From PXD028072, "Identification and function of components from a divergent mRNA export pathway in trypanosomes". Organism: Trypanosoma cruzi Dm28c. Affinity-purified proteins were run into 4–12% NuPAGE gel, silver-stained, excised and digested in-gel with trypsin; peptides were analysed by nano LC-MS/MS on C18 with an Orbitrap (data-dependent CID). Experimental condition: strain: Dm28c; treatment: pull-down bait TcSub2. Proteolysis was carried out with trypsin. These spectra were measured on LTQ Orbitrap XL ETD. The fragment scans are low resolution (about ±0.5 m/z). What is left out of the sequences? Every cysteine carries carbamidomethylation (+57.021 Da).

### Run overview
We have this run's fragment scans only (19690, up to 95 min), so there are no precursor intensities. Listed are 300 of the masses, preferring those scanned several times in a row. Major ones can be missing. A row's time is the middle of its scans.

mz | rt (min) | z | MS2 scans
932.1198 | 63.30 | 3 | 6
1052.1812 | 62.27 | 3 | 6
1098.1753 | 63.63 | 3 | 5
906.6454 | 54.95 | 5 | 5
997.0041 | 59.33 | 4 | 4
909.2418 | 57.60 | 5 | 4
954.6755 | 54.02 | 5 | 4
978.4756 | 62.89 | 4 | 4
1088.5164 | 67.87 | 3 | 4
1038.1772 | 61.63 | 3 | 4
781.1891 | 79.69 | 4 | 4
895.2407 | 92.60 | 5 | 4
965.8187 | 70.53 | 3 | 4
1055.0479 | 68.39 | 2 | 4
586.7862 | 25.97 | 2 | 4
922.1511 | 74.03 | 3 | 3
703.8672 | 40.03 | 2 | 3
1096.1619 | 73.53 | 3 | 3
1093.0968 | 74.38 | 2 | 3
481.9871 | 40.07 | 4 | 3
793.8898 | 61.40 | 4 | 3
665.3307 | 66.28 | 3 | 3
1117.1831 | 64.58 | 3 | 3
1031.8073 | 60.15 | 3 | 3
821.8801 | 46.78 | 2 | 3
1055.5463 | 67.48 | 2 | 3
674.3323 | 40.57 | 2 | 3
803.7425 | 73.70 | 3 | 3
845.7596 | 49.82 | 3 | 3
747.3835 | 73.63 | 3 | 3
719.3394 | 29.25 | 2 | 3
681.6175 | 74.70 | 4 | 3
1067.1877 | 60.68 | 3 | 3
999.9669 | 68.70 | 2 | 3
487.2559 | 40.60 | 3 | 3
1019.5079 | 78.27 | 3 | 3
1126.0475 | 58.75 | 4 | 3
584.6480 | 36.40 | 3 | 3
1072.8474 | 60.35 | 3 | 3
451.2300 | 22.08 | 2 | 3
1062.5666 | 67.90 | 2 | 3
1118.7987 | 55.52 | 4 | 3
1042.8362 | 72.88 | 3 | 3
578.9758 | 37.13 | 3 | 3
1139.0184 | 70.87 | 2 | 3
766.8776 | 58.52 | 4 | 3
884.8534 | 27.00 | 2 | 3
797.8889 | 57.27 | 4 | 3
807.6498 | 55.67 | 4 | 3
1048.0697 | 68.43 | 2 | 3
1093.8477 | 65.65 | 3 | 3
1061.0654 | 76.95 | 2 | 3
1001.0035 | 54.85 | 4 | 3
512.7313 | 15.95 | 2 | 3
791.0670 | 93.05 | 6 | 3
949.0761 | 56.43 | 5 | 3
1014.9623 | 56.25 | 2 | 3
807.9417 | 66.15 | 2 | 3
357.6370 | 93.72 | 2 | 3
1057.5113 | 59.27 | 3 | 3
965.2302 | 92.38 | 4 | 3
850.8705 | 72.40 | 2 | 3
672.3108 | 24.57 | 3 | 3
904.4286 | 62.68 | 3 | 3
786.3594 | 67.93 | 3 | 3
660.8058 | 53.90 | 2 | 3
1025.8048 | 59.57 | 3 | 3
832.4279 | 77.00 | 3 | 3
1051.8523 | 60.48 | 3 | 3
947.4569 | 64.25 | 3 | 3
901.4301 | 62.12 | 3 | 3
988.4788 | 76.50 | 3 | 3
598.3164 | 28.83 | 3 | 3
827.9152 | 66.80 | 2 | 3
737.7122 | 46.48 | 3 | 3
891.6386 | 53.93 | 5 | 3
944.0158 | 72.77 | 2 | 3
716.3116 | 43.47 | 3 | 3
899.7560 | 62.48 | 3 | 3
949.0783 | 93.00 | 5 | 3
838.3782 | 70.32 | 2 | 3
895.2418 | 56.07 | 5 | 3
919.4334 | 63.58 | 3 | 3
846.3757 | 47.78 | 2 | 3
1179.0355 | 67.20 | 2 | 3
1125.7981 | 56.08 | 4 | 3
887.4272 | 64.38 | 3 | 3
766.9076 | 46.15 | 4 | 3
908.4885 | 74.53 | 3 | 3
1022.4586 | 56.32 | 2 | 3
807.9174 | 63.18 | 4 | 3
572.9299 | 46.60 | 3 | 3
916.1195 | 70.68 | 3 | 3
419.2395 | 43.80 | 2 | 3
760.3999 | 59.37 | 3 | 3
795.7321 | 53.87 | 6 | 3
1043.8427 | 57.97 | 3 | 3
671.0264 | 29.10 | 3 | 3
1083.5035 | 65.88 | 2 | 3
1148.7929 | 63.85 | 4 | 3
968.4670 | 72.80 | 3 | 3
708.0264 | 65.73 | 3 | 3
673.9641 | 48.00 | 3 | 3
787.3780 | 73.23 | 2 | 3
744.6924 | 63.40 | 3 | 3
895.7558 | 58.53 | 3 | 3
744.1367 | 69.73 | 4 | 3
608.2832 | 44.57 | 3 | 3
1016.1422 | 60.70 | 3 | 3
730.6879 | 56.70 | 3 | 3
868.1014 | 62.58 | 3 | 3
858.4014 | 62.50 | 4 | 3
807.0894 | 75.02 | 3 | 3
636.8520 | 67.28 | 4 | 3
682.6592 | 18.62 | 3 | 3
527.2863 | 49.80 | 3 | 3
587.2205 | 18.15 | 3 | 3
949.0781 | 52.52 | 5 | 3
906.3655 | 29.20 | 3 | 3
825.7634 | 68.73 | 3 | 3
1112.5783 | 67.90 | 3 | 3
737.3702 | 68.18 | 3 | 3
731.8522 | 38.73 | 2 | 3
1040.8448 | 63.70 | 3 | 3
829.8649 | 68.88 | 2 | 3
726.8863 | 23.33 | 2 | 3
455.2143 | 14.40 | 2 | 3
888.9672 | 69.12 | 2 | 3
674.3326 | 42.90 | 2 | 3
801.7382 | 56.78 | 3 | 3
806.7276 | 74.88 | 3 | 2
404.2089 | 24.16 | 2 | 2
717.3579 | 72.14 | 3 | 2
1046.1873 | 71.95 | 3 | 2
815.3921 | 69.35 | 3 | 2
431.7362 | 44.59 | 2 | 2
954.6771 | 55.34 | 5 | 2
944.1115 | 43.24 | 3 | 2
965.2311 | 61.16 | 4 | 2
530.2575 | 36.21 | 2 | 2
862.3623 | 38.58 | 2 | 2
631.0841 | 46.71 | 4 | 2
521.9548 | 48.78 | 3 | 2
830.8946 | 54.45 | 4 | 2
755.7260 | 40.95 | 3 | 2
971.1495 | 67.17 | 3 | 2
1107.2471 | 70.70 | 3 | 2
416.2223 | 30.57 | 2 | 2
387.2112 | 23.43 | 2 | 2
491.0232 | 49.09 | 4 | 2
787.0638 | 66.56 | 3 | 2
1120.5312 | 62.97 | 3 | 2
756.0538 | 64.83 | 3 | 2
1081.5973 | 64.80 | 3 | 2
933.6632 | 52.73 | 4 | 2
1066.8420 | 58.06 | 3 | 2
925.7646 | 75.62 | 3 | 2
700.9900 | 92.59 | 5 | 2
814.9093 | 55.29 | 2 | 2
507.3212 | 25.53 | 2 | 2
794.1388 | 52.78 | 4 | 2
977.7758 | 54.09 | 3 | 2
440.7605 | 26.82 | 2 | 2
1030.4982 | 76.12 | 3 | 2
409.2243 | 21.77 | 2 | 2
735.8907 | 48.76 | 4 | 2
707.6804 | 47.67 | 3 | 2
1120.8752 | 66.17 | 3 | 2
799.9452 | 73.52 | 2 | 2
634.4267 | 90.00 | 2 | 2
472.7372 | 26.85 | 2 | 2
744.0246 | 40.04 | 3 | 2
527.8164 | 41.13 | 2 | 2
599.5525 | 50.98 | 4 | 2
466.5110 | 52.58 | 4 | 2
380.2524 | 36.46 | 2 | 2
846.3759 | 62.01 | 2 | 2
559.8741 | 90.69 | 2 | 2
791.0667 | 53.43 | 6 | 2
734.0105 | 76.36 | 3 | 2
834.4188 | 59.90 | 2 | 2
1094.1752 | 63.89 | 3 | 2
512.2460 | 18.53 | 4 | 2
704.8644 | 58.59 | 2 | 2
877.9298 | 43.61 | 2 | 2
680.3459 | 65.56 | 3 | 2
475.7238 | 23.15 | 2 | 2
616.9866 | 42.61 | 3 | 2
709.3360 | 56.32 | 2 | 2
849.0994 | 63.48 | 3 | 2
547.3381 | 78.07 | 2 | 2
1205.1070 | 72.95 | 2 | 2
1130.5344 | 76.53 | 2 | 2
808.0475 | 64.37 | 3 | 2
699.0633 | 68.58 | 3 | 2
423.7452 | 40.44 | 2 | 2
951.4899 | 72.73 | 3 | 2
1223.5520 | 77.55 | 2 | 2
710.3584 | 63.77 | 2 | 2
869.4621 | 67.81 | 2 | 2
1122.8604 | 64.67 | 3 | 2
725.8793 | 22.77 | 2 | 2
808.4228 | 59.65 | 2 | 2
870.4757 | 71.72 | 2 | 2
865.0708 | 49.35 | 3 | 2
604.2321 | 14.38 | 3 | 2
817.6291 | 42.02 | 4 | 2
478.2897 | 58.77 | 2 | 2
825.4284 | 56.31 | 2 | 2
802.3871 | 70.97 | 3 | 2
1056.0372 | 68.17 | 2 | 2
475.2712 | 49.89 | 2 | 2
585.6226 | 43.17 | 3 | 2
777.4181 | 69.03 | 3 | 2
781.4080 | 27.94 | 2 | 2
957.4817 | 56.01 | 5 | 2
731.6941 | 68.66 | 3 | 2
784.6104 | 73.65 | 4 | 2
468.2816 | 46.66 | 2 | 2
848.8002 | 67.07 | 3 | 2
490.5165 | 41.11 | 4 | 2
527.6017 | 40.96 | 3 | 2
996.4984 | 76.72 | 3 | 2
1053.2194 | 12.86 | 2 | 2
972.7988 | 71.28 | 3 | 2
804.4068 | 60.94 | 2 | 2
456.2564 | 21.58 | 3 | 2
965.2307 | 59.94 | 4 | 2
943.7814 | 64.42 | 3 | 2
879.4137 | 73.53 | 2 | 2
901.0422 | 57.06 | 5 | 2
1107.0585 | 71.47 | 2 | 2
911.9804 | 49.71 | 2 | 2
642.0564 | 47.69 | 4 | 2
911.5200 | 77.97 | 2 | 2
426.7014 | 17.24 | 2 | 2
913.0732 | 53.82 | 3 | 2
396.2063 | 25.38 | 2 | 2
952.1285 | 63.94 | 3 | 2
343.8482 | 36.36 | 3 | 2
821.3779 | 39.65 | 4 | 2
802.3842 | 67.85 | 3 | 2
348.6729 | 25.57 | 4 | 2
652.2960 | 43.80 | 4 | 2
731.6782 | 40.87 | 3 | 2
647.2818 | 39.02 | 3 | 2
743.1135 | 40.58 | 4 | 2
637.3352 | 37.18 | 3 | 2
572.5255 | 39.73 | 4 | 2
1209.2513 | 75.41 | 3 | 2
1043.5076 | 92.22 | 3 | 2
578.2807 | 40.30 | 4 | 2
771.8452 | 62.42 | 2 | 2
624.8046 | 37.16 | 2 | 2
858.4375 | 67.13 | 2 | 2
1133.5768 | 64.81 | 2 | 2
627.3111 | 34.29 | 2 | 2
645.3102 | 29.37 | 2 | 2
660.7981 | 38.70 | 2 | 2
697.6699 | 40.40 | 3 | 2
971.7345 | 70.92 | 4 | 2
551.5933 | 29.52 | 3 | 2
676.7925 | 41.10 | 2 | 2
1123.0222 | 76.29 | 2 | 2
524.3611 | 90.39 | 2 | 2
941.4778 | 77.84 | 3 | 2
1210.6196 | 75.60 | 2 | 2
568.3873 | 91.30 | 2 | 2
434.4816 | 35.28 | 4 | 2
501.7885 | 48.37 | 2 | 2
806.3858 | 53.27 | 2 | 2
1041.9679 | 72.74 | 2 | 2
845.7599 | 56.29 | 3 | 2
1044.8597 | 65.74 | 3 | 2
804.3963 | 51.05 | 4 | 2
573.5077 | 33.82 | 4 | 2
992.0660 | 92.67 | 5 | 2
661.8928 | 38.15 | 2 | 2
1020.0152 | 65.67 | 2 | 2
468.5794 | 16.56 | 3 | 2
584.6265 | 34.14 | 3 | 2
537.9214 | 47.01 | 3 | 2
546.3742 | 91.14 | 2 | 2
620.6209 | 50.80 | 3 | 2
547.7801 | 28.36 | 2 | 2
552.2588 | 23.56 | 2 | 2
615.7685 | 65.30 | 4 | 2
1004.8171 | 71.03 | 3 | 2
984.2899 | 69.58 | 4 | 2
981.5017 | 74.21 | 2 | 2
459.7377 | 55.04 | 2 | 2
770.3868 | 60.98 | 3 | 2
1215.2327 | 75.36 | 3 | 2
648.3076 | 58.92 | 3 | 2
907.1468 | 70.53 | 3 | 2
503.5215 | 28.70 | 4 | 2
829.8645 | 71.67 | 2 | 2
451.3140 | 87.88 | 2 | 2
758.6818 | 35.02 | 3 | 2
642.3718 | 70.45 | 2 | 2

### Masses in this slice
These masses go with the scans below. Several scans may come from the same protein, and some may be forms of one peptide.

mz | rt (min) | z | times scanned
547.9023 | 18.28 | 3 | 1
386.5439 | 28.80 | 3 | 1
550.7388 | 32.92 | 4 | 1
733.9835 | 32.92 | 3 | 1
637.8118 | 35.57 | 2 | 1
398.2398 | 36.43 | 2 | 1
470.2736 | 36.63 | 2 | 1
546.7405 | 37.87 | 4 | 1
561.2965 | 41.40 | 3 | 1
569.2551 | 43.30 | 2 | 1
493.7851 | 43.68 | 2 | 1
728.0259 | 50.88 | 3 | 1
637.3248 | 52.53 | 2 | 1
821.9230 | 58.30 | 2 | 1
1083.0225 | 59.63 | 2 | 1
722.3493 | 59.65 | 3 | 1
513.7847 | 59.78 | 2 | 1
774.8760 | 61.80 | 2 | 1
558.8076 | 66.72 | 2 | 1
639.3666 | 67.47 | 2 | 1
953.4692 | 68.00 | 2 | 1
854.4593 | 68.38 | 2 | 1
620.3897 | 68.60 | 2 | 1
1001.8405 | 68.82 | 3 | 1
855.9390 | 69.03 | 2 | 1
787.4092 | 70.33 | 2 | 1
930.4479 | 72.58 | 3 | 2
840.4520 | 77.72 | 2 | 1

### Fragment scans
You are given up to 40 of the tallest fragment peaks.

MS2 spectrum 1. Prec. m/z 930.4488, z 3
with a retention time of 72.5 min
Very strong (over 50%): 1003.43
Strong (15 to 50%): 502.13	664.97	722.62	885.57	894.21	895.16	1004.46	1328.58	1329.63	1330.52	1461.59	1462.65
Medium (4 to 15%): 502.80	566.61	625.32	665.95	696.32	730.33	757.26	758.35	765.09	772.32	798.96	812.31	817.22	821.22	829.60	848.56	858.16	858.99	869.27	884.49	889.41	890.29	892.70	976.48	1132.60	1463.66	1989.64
Ranked matches:
  QSLCDTALSGVESLPEVPPLDFGSDR (high, 90%)
Interpreted peaks:
y9++	502.13
y12++	664.97
y6	696.32
b14-H2O++	722.62
y14++	765.09
y15-NH3++	821.22
y15++	829.60
b8	889.41
b17++	894.21
b9	976.48
y9	1003.43
y9 iso1	1004.46
b11	1132.60
y12	1328.58
y12 iso1	1329.63
b14	1461.59
b14 iso1	1462.65

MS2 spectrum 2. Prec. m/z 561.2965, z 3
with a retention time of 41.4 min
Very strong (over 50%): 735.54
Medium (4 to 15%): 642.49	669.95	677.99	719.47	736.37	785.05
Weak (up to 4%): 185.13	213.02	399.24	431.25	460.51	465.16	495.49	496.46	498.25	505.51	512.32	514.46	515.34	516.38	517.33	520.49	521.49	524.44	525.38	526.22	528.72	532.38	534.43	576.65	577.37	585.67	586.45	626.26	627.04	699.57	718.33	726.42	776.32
Ranked matches:
  LVDAIQLSEHESAAAK (very high, 99%)
Interpreted peaks:
a2	185.13
b2	213.02
y11++	585.67
y12++	642.49
y13++	677.99
y14-H2O++	726.42
y14++	735.54
y15++	785.05

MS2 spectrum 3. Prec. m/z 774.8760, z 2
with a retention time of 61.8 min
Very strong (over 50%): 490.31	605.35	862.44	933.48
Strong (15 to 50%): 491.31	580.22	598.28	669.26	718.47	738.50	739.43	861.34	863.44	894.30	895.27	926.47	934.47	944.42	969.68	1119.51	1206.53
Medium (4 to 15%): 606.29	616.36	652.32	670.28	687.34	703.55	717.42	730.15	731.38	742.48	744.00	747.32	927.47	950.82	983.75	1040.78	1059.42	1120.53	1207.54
Ranked matches:
  ENVSWASGIDPFAR (very high, 99%)
Interpreted peaks:
y4	490.31
y4 iso1	491.31
b5-H2O	598.28
y5	605.35
y5 iso1	606.29
b5	616.36
b6-H2O	669.26
b6	687.34
y6	718.47
y8	862.44
y8 iso1	863.44
b9-H2O	926.47
b9-H2O iso1	927.47
y9	933.48
y9 iso1	934.47
b9	944.42
b10	1059.42
y10	1119.51
y10 iso1	1120.53
y11	1206.53
y11 iso1	1207.54

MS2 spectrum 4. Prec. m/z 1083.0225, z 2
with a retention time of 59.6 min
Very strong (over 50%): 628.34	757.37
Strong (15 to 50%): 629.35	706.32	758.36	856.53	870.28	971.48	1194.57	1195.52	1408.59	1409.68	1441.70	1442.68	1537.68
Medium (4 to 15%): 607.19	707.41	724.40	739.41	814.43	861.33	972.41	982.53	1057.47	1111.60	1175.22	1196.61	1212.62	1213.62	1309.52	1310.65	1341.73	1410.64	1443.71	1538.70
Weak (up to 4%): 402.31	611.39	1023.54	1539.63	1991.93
Ranked matches:
  [Gln->pyro-Glu]-QGEEPTVTQQLDVEPENLR (high, 90%)
Interpreted peaks:
y3	402.31
b6-H2O	607.19
y5-NH3	611.39
y5	628.34
y5 iso1	629.35
b7-H2O	706.32
b7	724.40
y6-H2O	739.41
y6	757.37
y6 iso1	758.36
y7	856.53
y15++	870.28
y8	971.48
y8 iso1	972.41
b11	1194.57
y10-NH3	1195.52
y10-NH3 iso1	1196.61
y10	1212.62
y10 iso1	1213.62
b12	1309.52
b13	1408.59
b13 iso1	1409.68
y12	1441.70
y12 iso1	1442.68
b14	1537.68
b14 iso1	1538.70

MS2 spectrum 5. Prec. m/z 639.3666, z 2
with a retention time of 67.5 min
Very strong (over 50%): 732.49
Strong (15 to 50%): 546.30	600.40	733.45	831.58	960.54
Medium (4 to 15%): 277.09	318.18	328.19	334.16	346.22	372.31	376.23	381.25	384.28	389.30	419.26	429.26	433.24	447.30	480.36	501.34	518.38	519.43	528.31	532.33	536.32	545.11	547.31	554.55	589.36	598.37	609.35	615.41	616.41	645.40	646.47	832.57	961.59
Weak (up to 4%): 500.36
Ranked matches:
  LGFEVVPFTLR (very high, 99%)
Interpreted peaks:
b3	318.18
y3-NH3	372.31
y3	389.30
a4	419.26
b4-H2O	429.26
b4	447.30
y4-H2O or a5	518.38
b5-H2O	528.31
y4	536.32
b5	546.30
b5 iso1	547.31
y9++	554.55
y5-H2O	615.41
y5-NH3	616.41
b6	645.40
y6	732.49
y6 iso1	733.45
y7	831.58
y7 iso1	832.57
y8	960.54
y8 iso1	961.59

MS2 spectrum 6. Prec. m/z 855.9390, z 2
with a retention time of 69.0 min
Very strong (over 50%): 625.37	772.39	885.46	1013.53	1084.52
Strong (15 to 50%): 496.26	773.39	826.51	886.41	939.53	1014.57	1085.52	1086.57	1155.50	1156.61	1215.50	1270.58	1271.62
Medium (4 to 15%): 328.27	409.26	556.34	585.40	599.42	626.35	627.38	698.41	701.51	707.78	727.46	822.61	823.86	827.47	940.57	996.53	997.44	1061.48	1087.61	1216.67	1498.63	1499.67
Ranked matches:
  LVDLDAAQLFESYAR (very high, 99%)
Interpreted peaks:
b3	328.27
y3	409.26
y4	496.26
b5	556.34
a6	599.42
y5	625.37
y5 iso1	626.35
b6	627.38
b7	698.41
y6	772.39
y6 iso1	773.39
b8	826.51
b8 iso1	827.47
y7	885.46
y7 iso1	886.41
b9	939.53
b9 iso1	940.57
y8-NH3	996.53
y8-NH3 iso1	997.44
y8	1013.53
y8 iso1	1014.57
y9	1084.52
y9 iso1	1085.52
y10	1155.50
y10 iso1	1156.61
b11	1215.50
b11 iso1	1216.67
y11	1270.58
y11 iso1	1271.62
y13	1498.63
y13 iso1	1499.67

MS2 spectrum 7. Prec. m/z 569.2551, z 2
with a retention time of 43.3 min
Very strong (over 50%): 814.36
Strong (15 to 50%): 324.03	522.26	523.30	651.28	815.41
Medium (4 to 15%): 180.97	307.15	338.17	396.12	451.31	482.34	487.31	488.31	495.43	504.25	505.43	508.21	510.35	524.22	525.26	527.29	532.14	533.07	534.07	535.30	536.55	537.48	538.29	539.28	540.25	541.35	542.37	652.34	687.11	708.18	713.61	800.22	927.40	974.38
Ranked matches:
  YCYEALYR (very high, 99%)
Interpreted peaks:
b2	324.03
y2	338.17
y3	451.31
b3	487.31
b3 iso1	488.31
y4-H2O	504.25
y4	522.26
y5	651.28
y5 iso1	652.34
b5	687.11
b6	800.22
y6	814.36
y6 iso1	815.41
y7	974.38

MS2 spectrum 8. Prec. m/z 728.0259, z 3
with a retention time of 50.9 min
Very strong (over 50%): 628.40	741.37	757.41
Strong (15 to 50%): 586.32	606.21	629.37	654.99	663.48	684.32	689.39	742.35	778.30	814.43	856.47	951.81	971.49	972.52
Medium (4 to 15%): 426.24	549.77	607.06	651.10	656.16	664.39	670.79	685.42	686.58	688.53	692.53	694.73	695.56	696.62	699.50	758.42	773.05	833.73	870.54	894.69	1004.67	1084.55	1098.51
Relative to scan 4, the neutral mass is about 17.03 Da heavier. The peaks in common include that scan's y5, y6, y7 and y8. Moved by the same mass: that scan's b7 to 741.37.
Ranked matches:
  QGEEPTVTQQLDVEPENLR (high, 90%)
Interpreted peaks:
b10++	549.77
y5	628.40
y5 iso1	629.37
b12-H2O++	654.99
y11++	670.79
b7	741.37
b7 iso1	742.35
y6	757.41
y6 iso1	758.42
a8	814.43
y7	856.47
y8	971.49
y8 iso1	972.52
b18++	1004.67
y9	1084.55
b10	1098.51

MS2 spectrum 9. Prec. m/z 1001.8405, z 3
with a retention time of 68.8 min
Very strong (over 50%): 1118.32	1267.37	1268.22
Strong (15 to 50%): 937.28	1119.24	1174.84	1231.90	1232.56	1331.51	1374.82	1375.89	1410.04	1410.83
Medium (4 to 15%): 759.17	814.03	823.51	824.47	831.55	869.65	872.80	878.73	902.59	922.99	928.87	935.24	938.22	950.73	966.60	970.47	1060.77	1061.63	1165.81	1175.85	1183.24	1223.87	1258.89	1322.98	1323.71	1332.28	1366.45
Ranked matches:
  ALASQANIDFVEVESREELAEWAGLQK (very high, 99%)
Interpreted peaks:
y13++	759.17
y14++	823.51
y7	831.55
y8	902.59
y16++	937.28
y18++	1060.77
y19++	1118.32
y20++	1174.84
y21++	1231.90
y22++	1267.37
y23++	1331.51
y24++	1374.82
y25++	1410.04

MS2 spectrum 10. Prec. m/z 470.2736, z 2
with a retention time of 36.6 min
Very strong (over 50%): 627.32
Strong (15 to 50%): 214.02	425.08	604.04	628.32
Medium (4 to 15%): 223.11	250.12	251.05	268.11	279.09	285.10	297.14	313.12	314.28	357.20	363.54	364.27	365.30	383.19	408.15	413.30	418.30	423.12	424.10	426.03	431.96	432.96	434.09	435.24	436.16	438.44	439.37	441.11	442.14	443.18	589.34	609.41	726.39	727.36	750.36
Ranked matches:
  GGVVPFVHK (very high, 98%)
Interpreted peaks:
b3	214.02
a4	285.10
b4	313.12
y6++	363.54
y3	383.19
y7++	413.30
y5	627.32
y5 iso1	628.32
y6	726.39
y6 iso1	727.36

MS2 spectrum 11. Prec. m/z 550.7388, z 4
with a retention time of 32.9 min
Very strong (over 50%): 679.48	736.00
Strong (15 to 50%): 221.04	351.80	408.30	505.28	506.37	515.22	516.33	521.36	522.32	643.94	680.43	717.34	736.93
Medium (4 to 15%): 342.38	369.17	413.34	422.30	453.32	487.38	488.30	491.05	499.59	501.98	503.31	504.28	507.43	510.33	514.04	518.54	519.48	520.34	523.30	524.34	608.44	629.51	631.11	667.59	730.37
Ranked matches:
  TAHM[Oxidation]CLLAADCEDEEYKK (high, 90%)
Interpreted peaks:
b7++	422.30
y9++	608.44
b11++ or y15+++	631.11
y10++	643.94
y11++	679.48
b6	730.37
y12++	736.00

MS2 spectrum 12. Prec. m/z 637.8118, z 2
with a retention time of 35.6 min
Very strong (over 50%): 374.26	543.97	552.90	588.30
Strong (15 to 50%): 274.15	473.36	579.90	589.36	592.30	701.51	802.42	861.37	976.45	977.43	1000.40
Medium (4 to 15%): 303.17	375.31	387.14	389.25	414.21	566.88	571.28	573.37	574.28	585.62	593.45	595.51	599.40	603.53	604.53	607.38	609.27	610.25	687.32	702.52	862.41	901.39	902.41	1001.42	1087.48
Ranked matches:
  VAQDCLDVAQR (very high, 99%)
Interpreted peaks:
y2	303.17
y3	374.26
y3 iso1	375.31
b4	414.21
y4	473.36
y9-H2O++	543.97
y9++	552.90
y5-NH3	571.28
b5	574.28
y5	588.30
y5 iso1	589.36
b6	687.32
y6	701.51
y6 iso1	702.52
b7	802.42
y7	861.37
y7 iso1	862.41
b8	901.39
b8 iso1	902.41
y8	976.45
y8 iso1	977.43
y9-NH3	1087.48

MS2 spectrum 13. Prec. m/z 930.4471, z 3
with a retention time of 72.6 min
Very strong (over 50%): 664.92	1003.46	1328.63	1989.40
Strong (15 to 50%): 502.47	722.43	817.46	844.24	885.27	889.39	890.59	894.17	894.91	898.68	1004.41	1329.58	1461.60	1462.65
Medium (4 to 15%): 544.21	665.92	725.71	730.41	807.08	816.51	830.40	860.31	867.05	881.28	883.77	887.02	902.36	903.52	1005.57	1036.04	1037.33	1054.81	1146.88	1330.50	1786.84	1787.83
Same precursor as scan 1 and at about the same time. Recurring here: scan 1's b8, b14, b17++, y9, y9++, y12 and y12++.
Ranked matches:
  QSLCDTALSGVESLPEVPPLDFGSDR (low, 60%)
Interpreted peaks:
y9++	502.47
y12++	664.92
b14-H2O++	722.43
b16++	844.24
b8	889.39
b8 iso1	890.59
b17++	894.17
y9	1003.46
y9 iso1	1004.41
y12	1328.63
y12 iso1	1329.58
b14	1461.60
b14 iso1	1462.65
b17	1786.84
b17 iso1	1787.83

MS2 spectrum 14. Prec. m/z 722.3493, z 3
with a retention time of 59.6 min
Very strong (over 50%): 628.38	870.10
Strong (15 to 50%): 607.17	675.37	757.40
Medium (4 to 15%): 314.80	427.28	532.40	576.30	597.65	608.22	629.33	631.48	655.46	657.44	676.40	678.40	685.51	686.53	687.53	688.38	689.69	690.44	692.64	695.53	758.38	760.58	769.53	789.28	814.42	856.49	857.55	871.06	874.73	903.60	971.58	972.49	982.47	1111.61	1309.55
Same neutral mass as scan 4, at another charge and at about the same time. The peaks in common include that scan's b12, y5, y6, y7, y8 and y15++.
Ranked matches:
  [Gln->pyro-Glu]-QGEEPTVTQQLDVEPENLR (high, 90%)
Interpreted peaks:
y5++	314.80
b4	427.28
b10-H2O++	532.40
y10++	607.17
y5	628.38
y5 iso1	629.33
b12++	655.46
y6	757.40
y6 iso1	758.38
b14-H2O++	760.58
b14++	769.53
y7	856.49
y7 iso1	857.55
y15++	870.10
y8	971.58
y8 iso1	972.49
b12	1309.55

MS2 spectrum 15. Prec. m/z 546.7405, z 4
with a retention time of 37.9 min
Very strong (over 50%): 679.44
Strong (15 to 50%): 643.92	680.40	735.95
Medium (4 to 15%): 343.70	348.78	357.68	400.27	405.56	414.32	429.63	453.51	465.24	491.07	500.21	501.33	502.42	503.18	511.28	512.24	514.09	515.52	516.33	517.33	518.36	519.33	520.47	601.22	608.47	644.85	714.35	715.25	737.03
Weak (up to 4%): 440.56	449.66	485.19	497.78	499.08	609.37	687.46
Compared with scan 11, the neutral mass is about 15.99 Da lighter. The peaks in common include that scan's y9++, y10++ and y11++. Shifted by that mass, divided by the ion's charge: scan 11's b6 to 714.35, b7++ to 414.32.
Ranked matches:
  TAHMCLLAADCEDEEYKK (high, 90%)
Interpreted peaks:
b7++	414.32
b5	601.22
y9++	608.47
y10++	643.92
y11++	679.44
b6	714.35
b6 iso1	715.25
y12++ or b13-H2O++	735.95

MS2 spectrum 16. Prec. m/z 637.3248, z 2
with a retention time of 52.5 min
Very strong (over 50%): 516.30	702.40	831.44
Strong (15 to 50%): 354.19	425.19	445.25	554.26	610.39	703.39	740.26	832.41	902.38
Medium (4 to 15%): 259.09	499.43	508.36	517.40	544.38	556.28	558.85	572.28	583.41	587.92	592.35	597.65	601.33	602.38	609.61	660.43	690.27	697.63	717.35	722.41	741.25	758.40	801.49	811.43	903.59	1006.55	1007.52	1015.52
Ranked matches:
  EELAEWAGLQK (very high, 99%)
Interpreted peaks:
b2	259.09
b3-H2O	354.19
b4-H2O	425.19
y4	445.25
y9++	508.36
y5	516.30
y5 iso1	517.40
a5	544.38
b5-H2O	554.26
b5	572.28
y6	702.40
y6 iso1	703.39
b6-H2O	740.26
b6-H2O iso1	741.25
b6	758.40
b7-H2O	811.43
y7	831.44
y7 iso1	832.41
y8	902.38
y9	1015.52

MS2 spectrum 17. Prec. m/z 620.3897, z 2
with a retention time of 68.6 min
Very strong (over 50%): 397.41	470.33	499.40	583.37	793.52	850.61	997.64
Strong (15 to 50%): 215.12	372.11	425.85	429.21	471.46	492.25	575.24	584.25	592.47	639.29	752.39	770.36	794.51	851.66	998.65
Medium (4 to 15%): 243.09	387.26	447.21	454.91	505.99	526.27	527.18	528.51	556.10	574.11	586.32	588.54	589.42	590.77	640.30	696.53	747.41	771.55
Ranked matches:
  EIFGPIIPIIK (very high, 99%)
Interpreted peaks:
a2	215.12
b2	243.09
b3-H2O	372.11
y7++	397.41
y8++	425.85
b4-H2O	429.21
b4	447.21
y4	470.33
y4 iso1	471.46
y9++	499.40
b5-H2O	526.27
y10++	556.10
y5	583.37
y5 iso1	584.25
b6-H2O	639.29
b6-H2O iso1	640.30
y6	696.53
b7-H2O	752.39
b7	770.36
b7 iso1	771.55
y7	793.52
y7 iso1	794.51
y8	850.61
y8 iso1	851.66
y9	997.64
y9 iso1	998.65

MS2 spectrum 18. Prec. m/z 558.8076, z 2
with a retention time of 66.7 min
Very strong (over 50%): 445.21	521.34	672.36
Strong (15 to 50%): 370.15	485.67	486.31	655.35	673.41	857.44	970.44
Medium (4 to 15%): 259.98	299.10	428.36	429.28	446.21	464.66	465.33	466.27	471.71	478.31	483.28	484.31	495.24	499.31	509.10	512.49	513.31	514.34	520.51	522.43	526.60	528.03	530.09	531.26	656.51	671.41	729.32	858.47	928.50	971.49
Ranked matches:
  ALNM[Oxidation]LLGQLAG (very high, 99%)
Interpreted peaks:
b3	299.10
y4-H2O	370.15
b4-NH3	429.28
y5	445.21
b4	446.21
a5	531.26
b6-NH3	655.35
b6-NH3 iso1	656.51
y7	671.41
b6	672.36
b6 iso1	673.41
b7	729.32
b8	857.44
b8 iso1	858.47
b9	970.44
b9 iso1	971.49

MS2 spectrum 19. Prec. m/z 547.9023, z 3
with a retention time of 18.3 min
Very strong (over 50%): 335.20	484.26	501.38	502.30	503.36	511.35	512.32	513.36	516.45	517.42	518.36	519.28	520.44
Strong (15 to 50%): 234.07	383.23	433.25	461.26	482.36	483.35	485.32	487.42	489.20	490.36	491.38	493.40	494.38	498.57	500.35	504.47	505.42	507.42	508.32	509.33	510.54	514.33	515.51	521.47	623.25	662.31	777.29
Ranked matches:
  FRGEGDDNKDSNCK (moderate, 80%)
Interpreted peaks:
y7++	433.25
b4	490.36
y4	508.32
b9++	510.54
y5	623.25
b6	662.31
b7	777.29

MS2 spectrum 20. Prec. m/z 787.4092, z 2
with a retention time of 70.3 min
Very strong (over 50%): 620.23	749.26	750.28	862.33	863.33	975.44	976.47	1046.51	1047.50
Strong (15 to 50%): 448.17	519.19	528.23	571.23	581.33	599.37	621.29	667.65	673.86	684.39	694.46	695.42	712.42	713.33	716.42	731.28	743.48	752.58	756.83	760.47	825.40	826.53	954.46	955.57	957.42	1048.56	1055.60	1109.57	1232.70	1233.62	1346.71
Ranked matches:
  EVLWALLETADDAK (very high, 99%)
Interpreted peaks:
y4	448.17
y5	519.19
b4	528.23
a5	571.23
b5-H2O	581.33
b5	599.37
y6	620.23
a6	684.39
b6-H2O	694.46
b6	712.42
y7	749.26
b7	825.40
y8	862.33
y8 iso1	863.33
b8	954.46
y9-H2O	957.42
y9	975.44
y9 iso1	976.47
y10	1046.51
b9	1055.60
y11	1232.70

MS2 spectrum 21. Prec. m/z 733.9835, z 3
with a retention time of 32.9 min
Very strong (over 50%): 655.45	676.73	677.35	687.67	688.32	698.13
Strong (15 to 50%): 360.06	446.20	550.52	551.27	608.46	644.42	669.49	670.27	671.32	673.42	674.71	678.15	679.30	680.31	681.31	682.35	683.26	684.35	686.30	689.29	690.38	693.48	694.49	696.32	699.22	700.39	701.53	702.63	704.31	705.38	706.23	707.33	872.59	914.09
Ranked matches:
  TAHM[Oxidation]CLLAADCEDEEYKK (high, 90%)
Interpreted peaks:
y9++	608.46
y16+++	676.73
y11++ or y5-NH3	679.30
b12-H2O++	686.30
y5	696.32
y14++	872.59

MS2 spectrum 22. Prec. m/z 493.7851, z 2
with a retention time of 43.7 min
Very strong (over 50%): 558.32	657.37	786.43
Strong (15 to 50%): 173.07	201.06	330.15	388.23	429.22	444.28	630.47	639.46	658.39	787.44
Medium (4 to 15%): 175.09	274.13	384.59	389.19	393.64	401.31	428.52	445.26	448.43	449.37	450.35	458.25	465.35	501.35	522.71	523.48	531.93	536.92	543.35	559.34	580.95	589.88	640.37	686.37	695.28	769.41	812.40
Ranked matches:
  SLEVNGLVR (very high, 99%)
Interpreted peaks:
a2	173.07
y1	175.09
b2	201.06
y2	274.13
b3	330.15
y7++	393.64
a4	401.31
b4	429.22
y4	444.28
y4 iso1	445.26
b5	543.35
y5	558.32
y5 iso1	559.34
y6	657.37
y6 iso1	658.39
b7-H2O	695.28
y7-NH3	769.41
y7	786.43
y7 iso1	787.44
b8	812.40

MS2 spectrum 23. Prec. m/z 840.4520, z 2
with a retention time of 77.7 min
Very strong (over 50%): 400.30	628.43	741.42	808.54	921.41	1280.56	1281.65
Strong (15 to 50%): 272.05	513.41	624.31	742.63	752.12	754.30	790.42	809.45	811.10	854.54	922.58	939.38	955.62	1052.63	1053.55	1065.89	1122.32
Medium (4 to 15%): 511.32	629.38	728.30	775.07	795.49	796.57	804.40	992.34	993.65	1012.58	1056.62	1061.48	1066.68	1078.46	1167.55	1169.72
Ranked matches:
  [Gln->pyro-Glu]-QAQEALTTILDIQPR (very high, 99%)
Interpreted peaks:
y3	400.30
b5	511.32
y4	513.41
b6	624.31
y5	628.43
y5 iso1	629.38
y6	741.42
y7	854.54
b9-H2O	921.41
b9-H2O iso1	922.58
b9	939.38
y8	955.62
b10	1052.63
b10 iso1	1053.55
y9	1056.62
b11	1167.55
y10	1169.72

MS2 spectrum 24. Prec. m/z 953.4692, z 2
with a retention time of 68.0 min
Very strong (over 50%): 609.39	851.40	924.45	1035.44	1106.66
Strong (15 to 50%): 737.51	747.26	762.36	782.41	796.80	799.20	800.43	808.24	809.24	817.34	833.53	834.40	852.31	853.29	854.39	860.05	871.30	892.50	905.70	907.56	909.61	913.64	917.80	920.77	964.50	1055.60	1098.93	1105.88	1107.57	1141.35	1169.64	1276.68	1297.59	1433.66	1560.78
Ranked matches:
  DGDTVAAAVAALNGAYVN[Deamidated]GR (moderate, 70%)
Interpreted peaks:
y5	609.39
y7	737.51
b9-H2O	782.41
b9	800.43
y8-H2O	833.53
y8	851.40
y8 iso1	852.31
b11-H2O	924.45
y9	964.50
y10	1035.44
b12	1055.60
y11	1106.66
y11 iso1	1107.57
b13	1169.64
y13	1276.68
b15	1297.59

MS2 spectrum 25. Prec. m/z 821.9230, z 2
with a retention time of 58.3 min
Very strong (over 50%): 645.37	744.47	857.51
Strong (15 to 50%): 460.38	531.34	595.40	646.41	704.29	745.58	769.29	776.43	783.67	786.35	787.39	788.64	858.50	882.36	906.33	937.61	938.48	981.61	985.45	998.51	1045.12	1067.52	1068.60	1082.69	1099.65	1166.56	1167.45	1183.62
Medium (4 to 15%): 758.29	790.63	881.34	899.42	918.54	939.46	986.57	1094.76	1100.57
Ranked matches:
  GDEELNQIVNATIAR (very high, 99%)
Interpreted peaks:
y4	460.38
y5	531.34
y6	645.37
y6 iso1	646.41
y7	744.47
y7 iso1	745.58
b7-NH3	769.29
b7	786.35
y8	857.51
y8 iso1	858.50
b8-H2O	881.34
b8-NH3	882.36
b8	899.42
y9	985.45
y9 iso1	986.57
b9	998.51
y10	1099.65
y10 iso1	1100.57
b11-NH3	1166.56
b11-NH3 iso1	1167.45
b11	1183.62

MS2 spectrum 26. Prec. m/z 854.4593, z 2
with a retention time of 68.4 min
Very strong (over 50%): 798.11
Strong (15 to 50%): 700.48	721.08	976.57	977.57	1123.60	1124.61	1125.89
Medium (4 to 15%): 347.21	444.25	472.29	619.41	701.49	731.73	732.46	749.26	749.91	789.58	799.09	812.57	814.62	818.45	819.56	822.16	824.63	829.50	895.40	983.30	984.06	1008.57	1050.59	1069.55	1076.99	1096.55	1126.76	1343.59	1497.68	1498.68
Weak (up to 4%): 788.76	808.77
Ranked matches:
  IPGPGYFFEPTILTR (very high, 99%)
Interpreted peaks:
b4-H2O	347.21
y6	700.48
y6 iso1	701.49
y12++	721.08
b7	732.46
y13++	749.26
y14++	798.11
y7-NH3	812.57
y7	829.50
y8	976.57
y8 iso1	977.57
b9	1008.57
y9	1123.60
y9 iso1	1124.61
y11	1343.59
y13	1497.68
y13 iso1	1498.68

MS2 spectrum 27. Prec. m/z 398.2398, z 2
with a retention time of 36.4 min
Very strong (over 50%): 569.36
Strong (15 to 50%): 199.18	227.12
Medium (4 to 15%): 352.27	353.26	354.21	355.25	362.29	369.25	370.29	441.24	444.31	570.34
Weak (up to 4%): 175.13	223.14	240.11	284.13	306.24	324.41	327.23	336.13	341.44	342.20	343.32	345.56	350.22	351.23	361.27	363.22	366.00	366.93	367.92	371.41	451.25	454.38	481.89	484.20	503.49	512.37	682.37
Ranked matches:
  IIGAVVHS (high, 95%)
Interpreted peaks:
a2	199.18
b2	227.12
b3	284.13
a4	327.23
b4	355.25
y4	441.24
b5	454.38
y5	512.37
y6	569.36
y6 iso1	570.34
y7	682.37

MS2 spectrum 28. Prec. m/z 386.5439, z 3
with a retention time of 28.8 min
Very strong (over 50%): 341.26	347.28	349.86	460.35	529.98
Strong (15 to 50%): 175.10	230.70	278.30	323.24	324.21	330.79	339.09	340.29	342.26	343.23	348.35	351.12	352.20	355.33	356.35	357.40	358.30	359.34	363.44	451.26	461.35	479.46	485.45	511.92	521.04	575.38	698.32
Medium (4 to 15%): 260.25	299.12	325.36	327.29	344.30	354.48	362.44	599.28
Ranked matches:
  VSHASTDISIK (very high, 99%)
Interpreted peaks:
y4++	230.70
y2	260.25
b3	324.21
y3	347.28
b7++	349.86
y4	460.35
y4 iso1	461.35
y10++	529.98
y5	575.38
b7	698.32

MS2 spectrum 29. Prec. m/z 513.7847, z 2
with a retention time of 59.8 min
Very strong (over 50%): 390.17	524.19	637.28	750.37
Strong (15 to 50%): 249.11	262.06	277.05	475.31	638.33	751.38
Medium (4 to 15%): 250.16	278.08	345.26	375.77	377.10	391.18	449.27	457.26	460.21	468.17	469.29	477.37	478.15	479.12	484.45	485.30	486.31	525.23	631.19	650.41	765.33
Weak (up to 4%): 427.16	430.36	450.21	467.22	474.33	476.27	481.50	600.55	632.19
Ranked matches:
  LYLLFDSR (very high, 99%)
Interpreted peaks:
a2	249.11
y2	262.06
b2	277.05
y6++	375.77
y3	377.10
b3	390.17
b3 iso1	391.18
y7++	457.26
a4	475.31
y4	524.19
y4 iso1	525.23
y5	637.28
y5 iso1	638.33
b5	650.41
y6	750.37
y6 iso1	751.38
b6	765.33

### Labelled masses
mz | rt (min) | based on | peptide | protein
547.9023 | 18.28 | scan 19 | FRGEGDDNKDSNCK (uncertain) | RRM domain-containing protein (A0A2V2UGJ9), if the peptide is right
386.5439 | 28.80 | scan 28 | VSHASTDISIK | RNA-binding protein (V5BUK3)
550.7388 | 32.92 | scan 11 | TAHM[Oxidation]CLLAADCEDEEYKK | 40S ribosomal protein S12 (A0A2V2V275)
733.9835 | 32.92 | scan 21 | TAHM[Oxidation]CLLAADCEDEEYKK | 40S ribosomal protein S12 (A0A2V2V275)
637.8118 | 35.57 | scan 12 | VAQDCLDVAQR | Pre-mRNA-splicing factor SYF1 (V5ARA5)
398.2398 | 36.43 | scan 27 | IIGAVVHS | RRM domain-containing protein (A0A2V2UGJ9)
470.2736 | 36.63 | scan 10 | GGVVPFVHK | Histone H2A (A0A2V2UZ68)
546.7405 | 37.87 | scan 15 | TAHMCLLAADCEDEEYKK | 40S ribosomal protein S12 (A0A2V2V275)
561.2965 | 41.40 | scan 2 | LVDAIQLSEHESAAAK | Pre-mRNA-splicing factor SYF1 (V5ARA5)
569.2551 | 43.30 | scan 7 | YCYEALYR | RNA-binding protein (V5BUK3)
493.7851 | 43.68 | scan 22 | SLEVNGLVR | 40S ribosomal protein S12 (A0A2V2V275)
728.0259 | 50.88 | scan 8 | QGEEPTVTQQLDVEPENLR | 40S ribosomal protein S12 (A0A2V2V275)
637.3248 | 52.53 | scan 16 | EELAEWAGLQK | 40S ribosomal protein S12 (A0A2V2V275)
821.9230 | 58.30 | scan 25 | GDEELNQIVNATIAR | Histone H2A (A0A2V2UZ68)
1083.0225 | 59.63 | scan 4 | [Gln->pyro-Glu]-QGEEPTVTQQLDVEPENLR | 40S ribosomal protein S12 (A0A2V2V275)
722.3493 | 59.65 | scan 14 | [Gln->pyro-Glu]-QGEEPTVTQQLDVEPENLR | 40S ribosomal protein S12 (A0A2V2V275)
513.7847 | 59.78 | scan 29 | LYLLFDSR | Pre-mRNA-splicing factor SYF1 (V5ARA5)
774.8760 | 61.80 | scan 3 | ENVSWASGIDPFAR | RNA-binding protein (V5BUK3)
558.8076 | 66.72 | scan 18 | ALNM[Oxidation]LLGQLAG | 40S ribosomal protein S12 (A0A2V2V275)
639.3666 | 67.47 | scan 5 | LGFEVVPFTLR | Pre-mRNA-splicing factor SYF1 (V5ARA5)
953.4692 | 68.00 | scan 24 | DGDTVAAAVAALNGAYVN[Deamidated]GR (uncertain) | RRM domain-containing protein (A0A2V2UGJ9), if the peptide is right
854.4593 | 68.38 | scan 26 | IPGPGYFFEPTILTR | Aldehyde dehydrogenase (V5BU29)
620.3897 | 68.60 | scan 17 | EIFGPIIPIIK | Aldehyde dehydrogenase (V5BU29)
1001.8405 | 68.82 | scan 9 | ALASQANIDFVEVESREELAEWAGLQK | 40S ribosomal protein S12 (A0A2V2V275)
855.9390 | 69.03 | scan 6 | LVDLDAAQLFESYAR | Pre-mRNA-splicing factor SYF1 (V5ARA5)
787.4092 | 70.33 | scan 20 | EVLWALLETADDAK | Pre-mRNA-splicing factor SYF1 (V5ARA5)
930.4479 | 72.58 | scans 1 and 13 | QSLCDTALSGVESLPEVPPLDFGSDR | RRM domain-containing protein (A0A2V2UGJ9)
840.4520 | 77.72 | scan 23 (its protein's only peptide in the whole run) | [Gln->pyro-Glu]-QAQEALTTILDIQPR | Dynein heavy chain (V5AWC6) (rests on one peptide)

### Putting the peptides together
- Scans 1 and 27: 2 peptides of RRM domain-containing protein (C4B63_397g15, A0A2V2UGJ9). These scans cover residues 281-306 and 349-356 of its 356 residues. Scans 13, 19 and 24 may belong here too.
- Scans 2, 5, 6, 12, 20 and 29: 6 peptides of Pre-mRNA-splicing factor SYF1 (TCDM_08920, V5ARA5). These scans cover residues 26-41, 167-174, 275-288, 404-418, 603-613 and 642-652 of its 789 residues.
- Scans 3, 7 and 28: 3 peptides of RNA-binding protein (TCDM_02989, V5BUK3). These scans cover residues 69-76, 88-98 and 244-257 of its 261 residues.
- Scans 4, 8, 9, 11, 14, 15, 16, 18, 21 and 22: 6 peptides of 40S ribosomal protein S12 (C4B63_63g282c, A0A2V2V275). These scans cover residues 10-28, 38-46, 59-76, 80-106 and 132-142 of its 142 residues.
- Scans 10 and 25: 2 peptides of Histone H2A (C3747_23g159, A0A2V2UZ68). These scans cover residues 141-164 of its 178 residues.
- Scans 17 and 26: 2 peptides of Aldehyde dehydrogenase (TCDM_03177, V5BU29). These scans cover residues 381-395 and 407-417 of its 504 residues.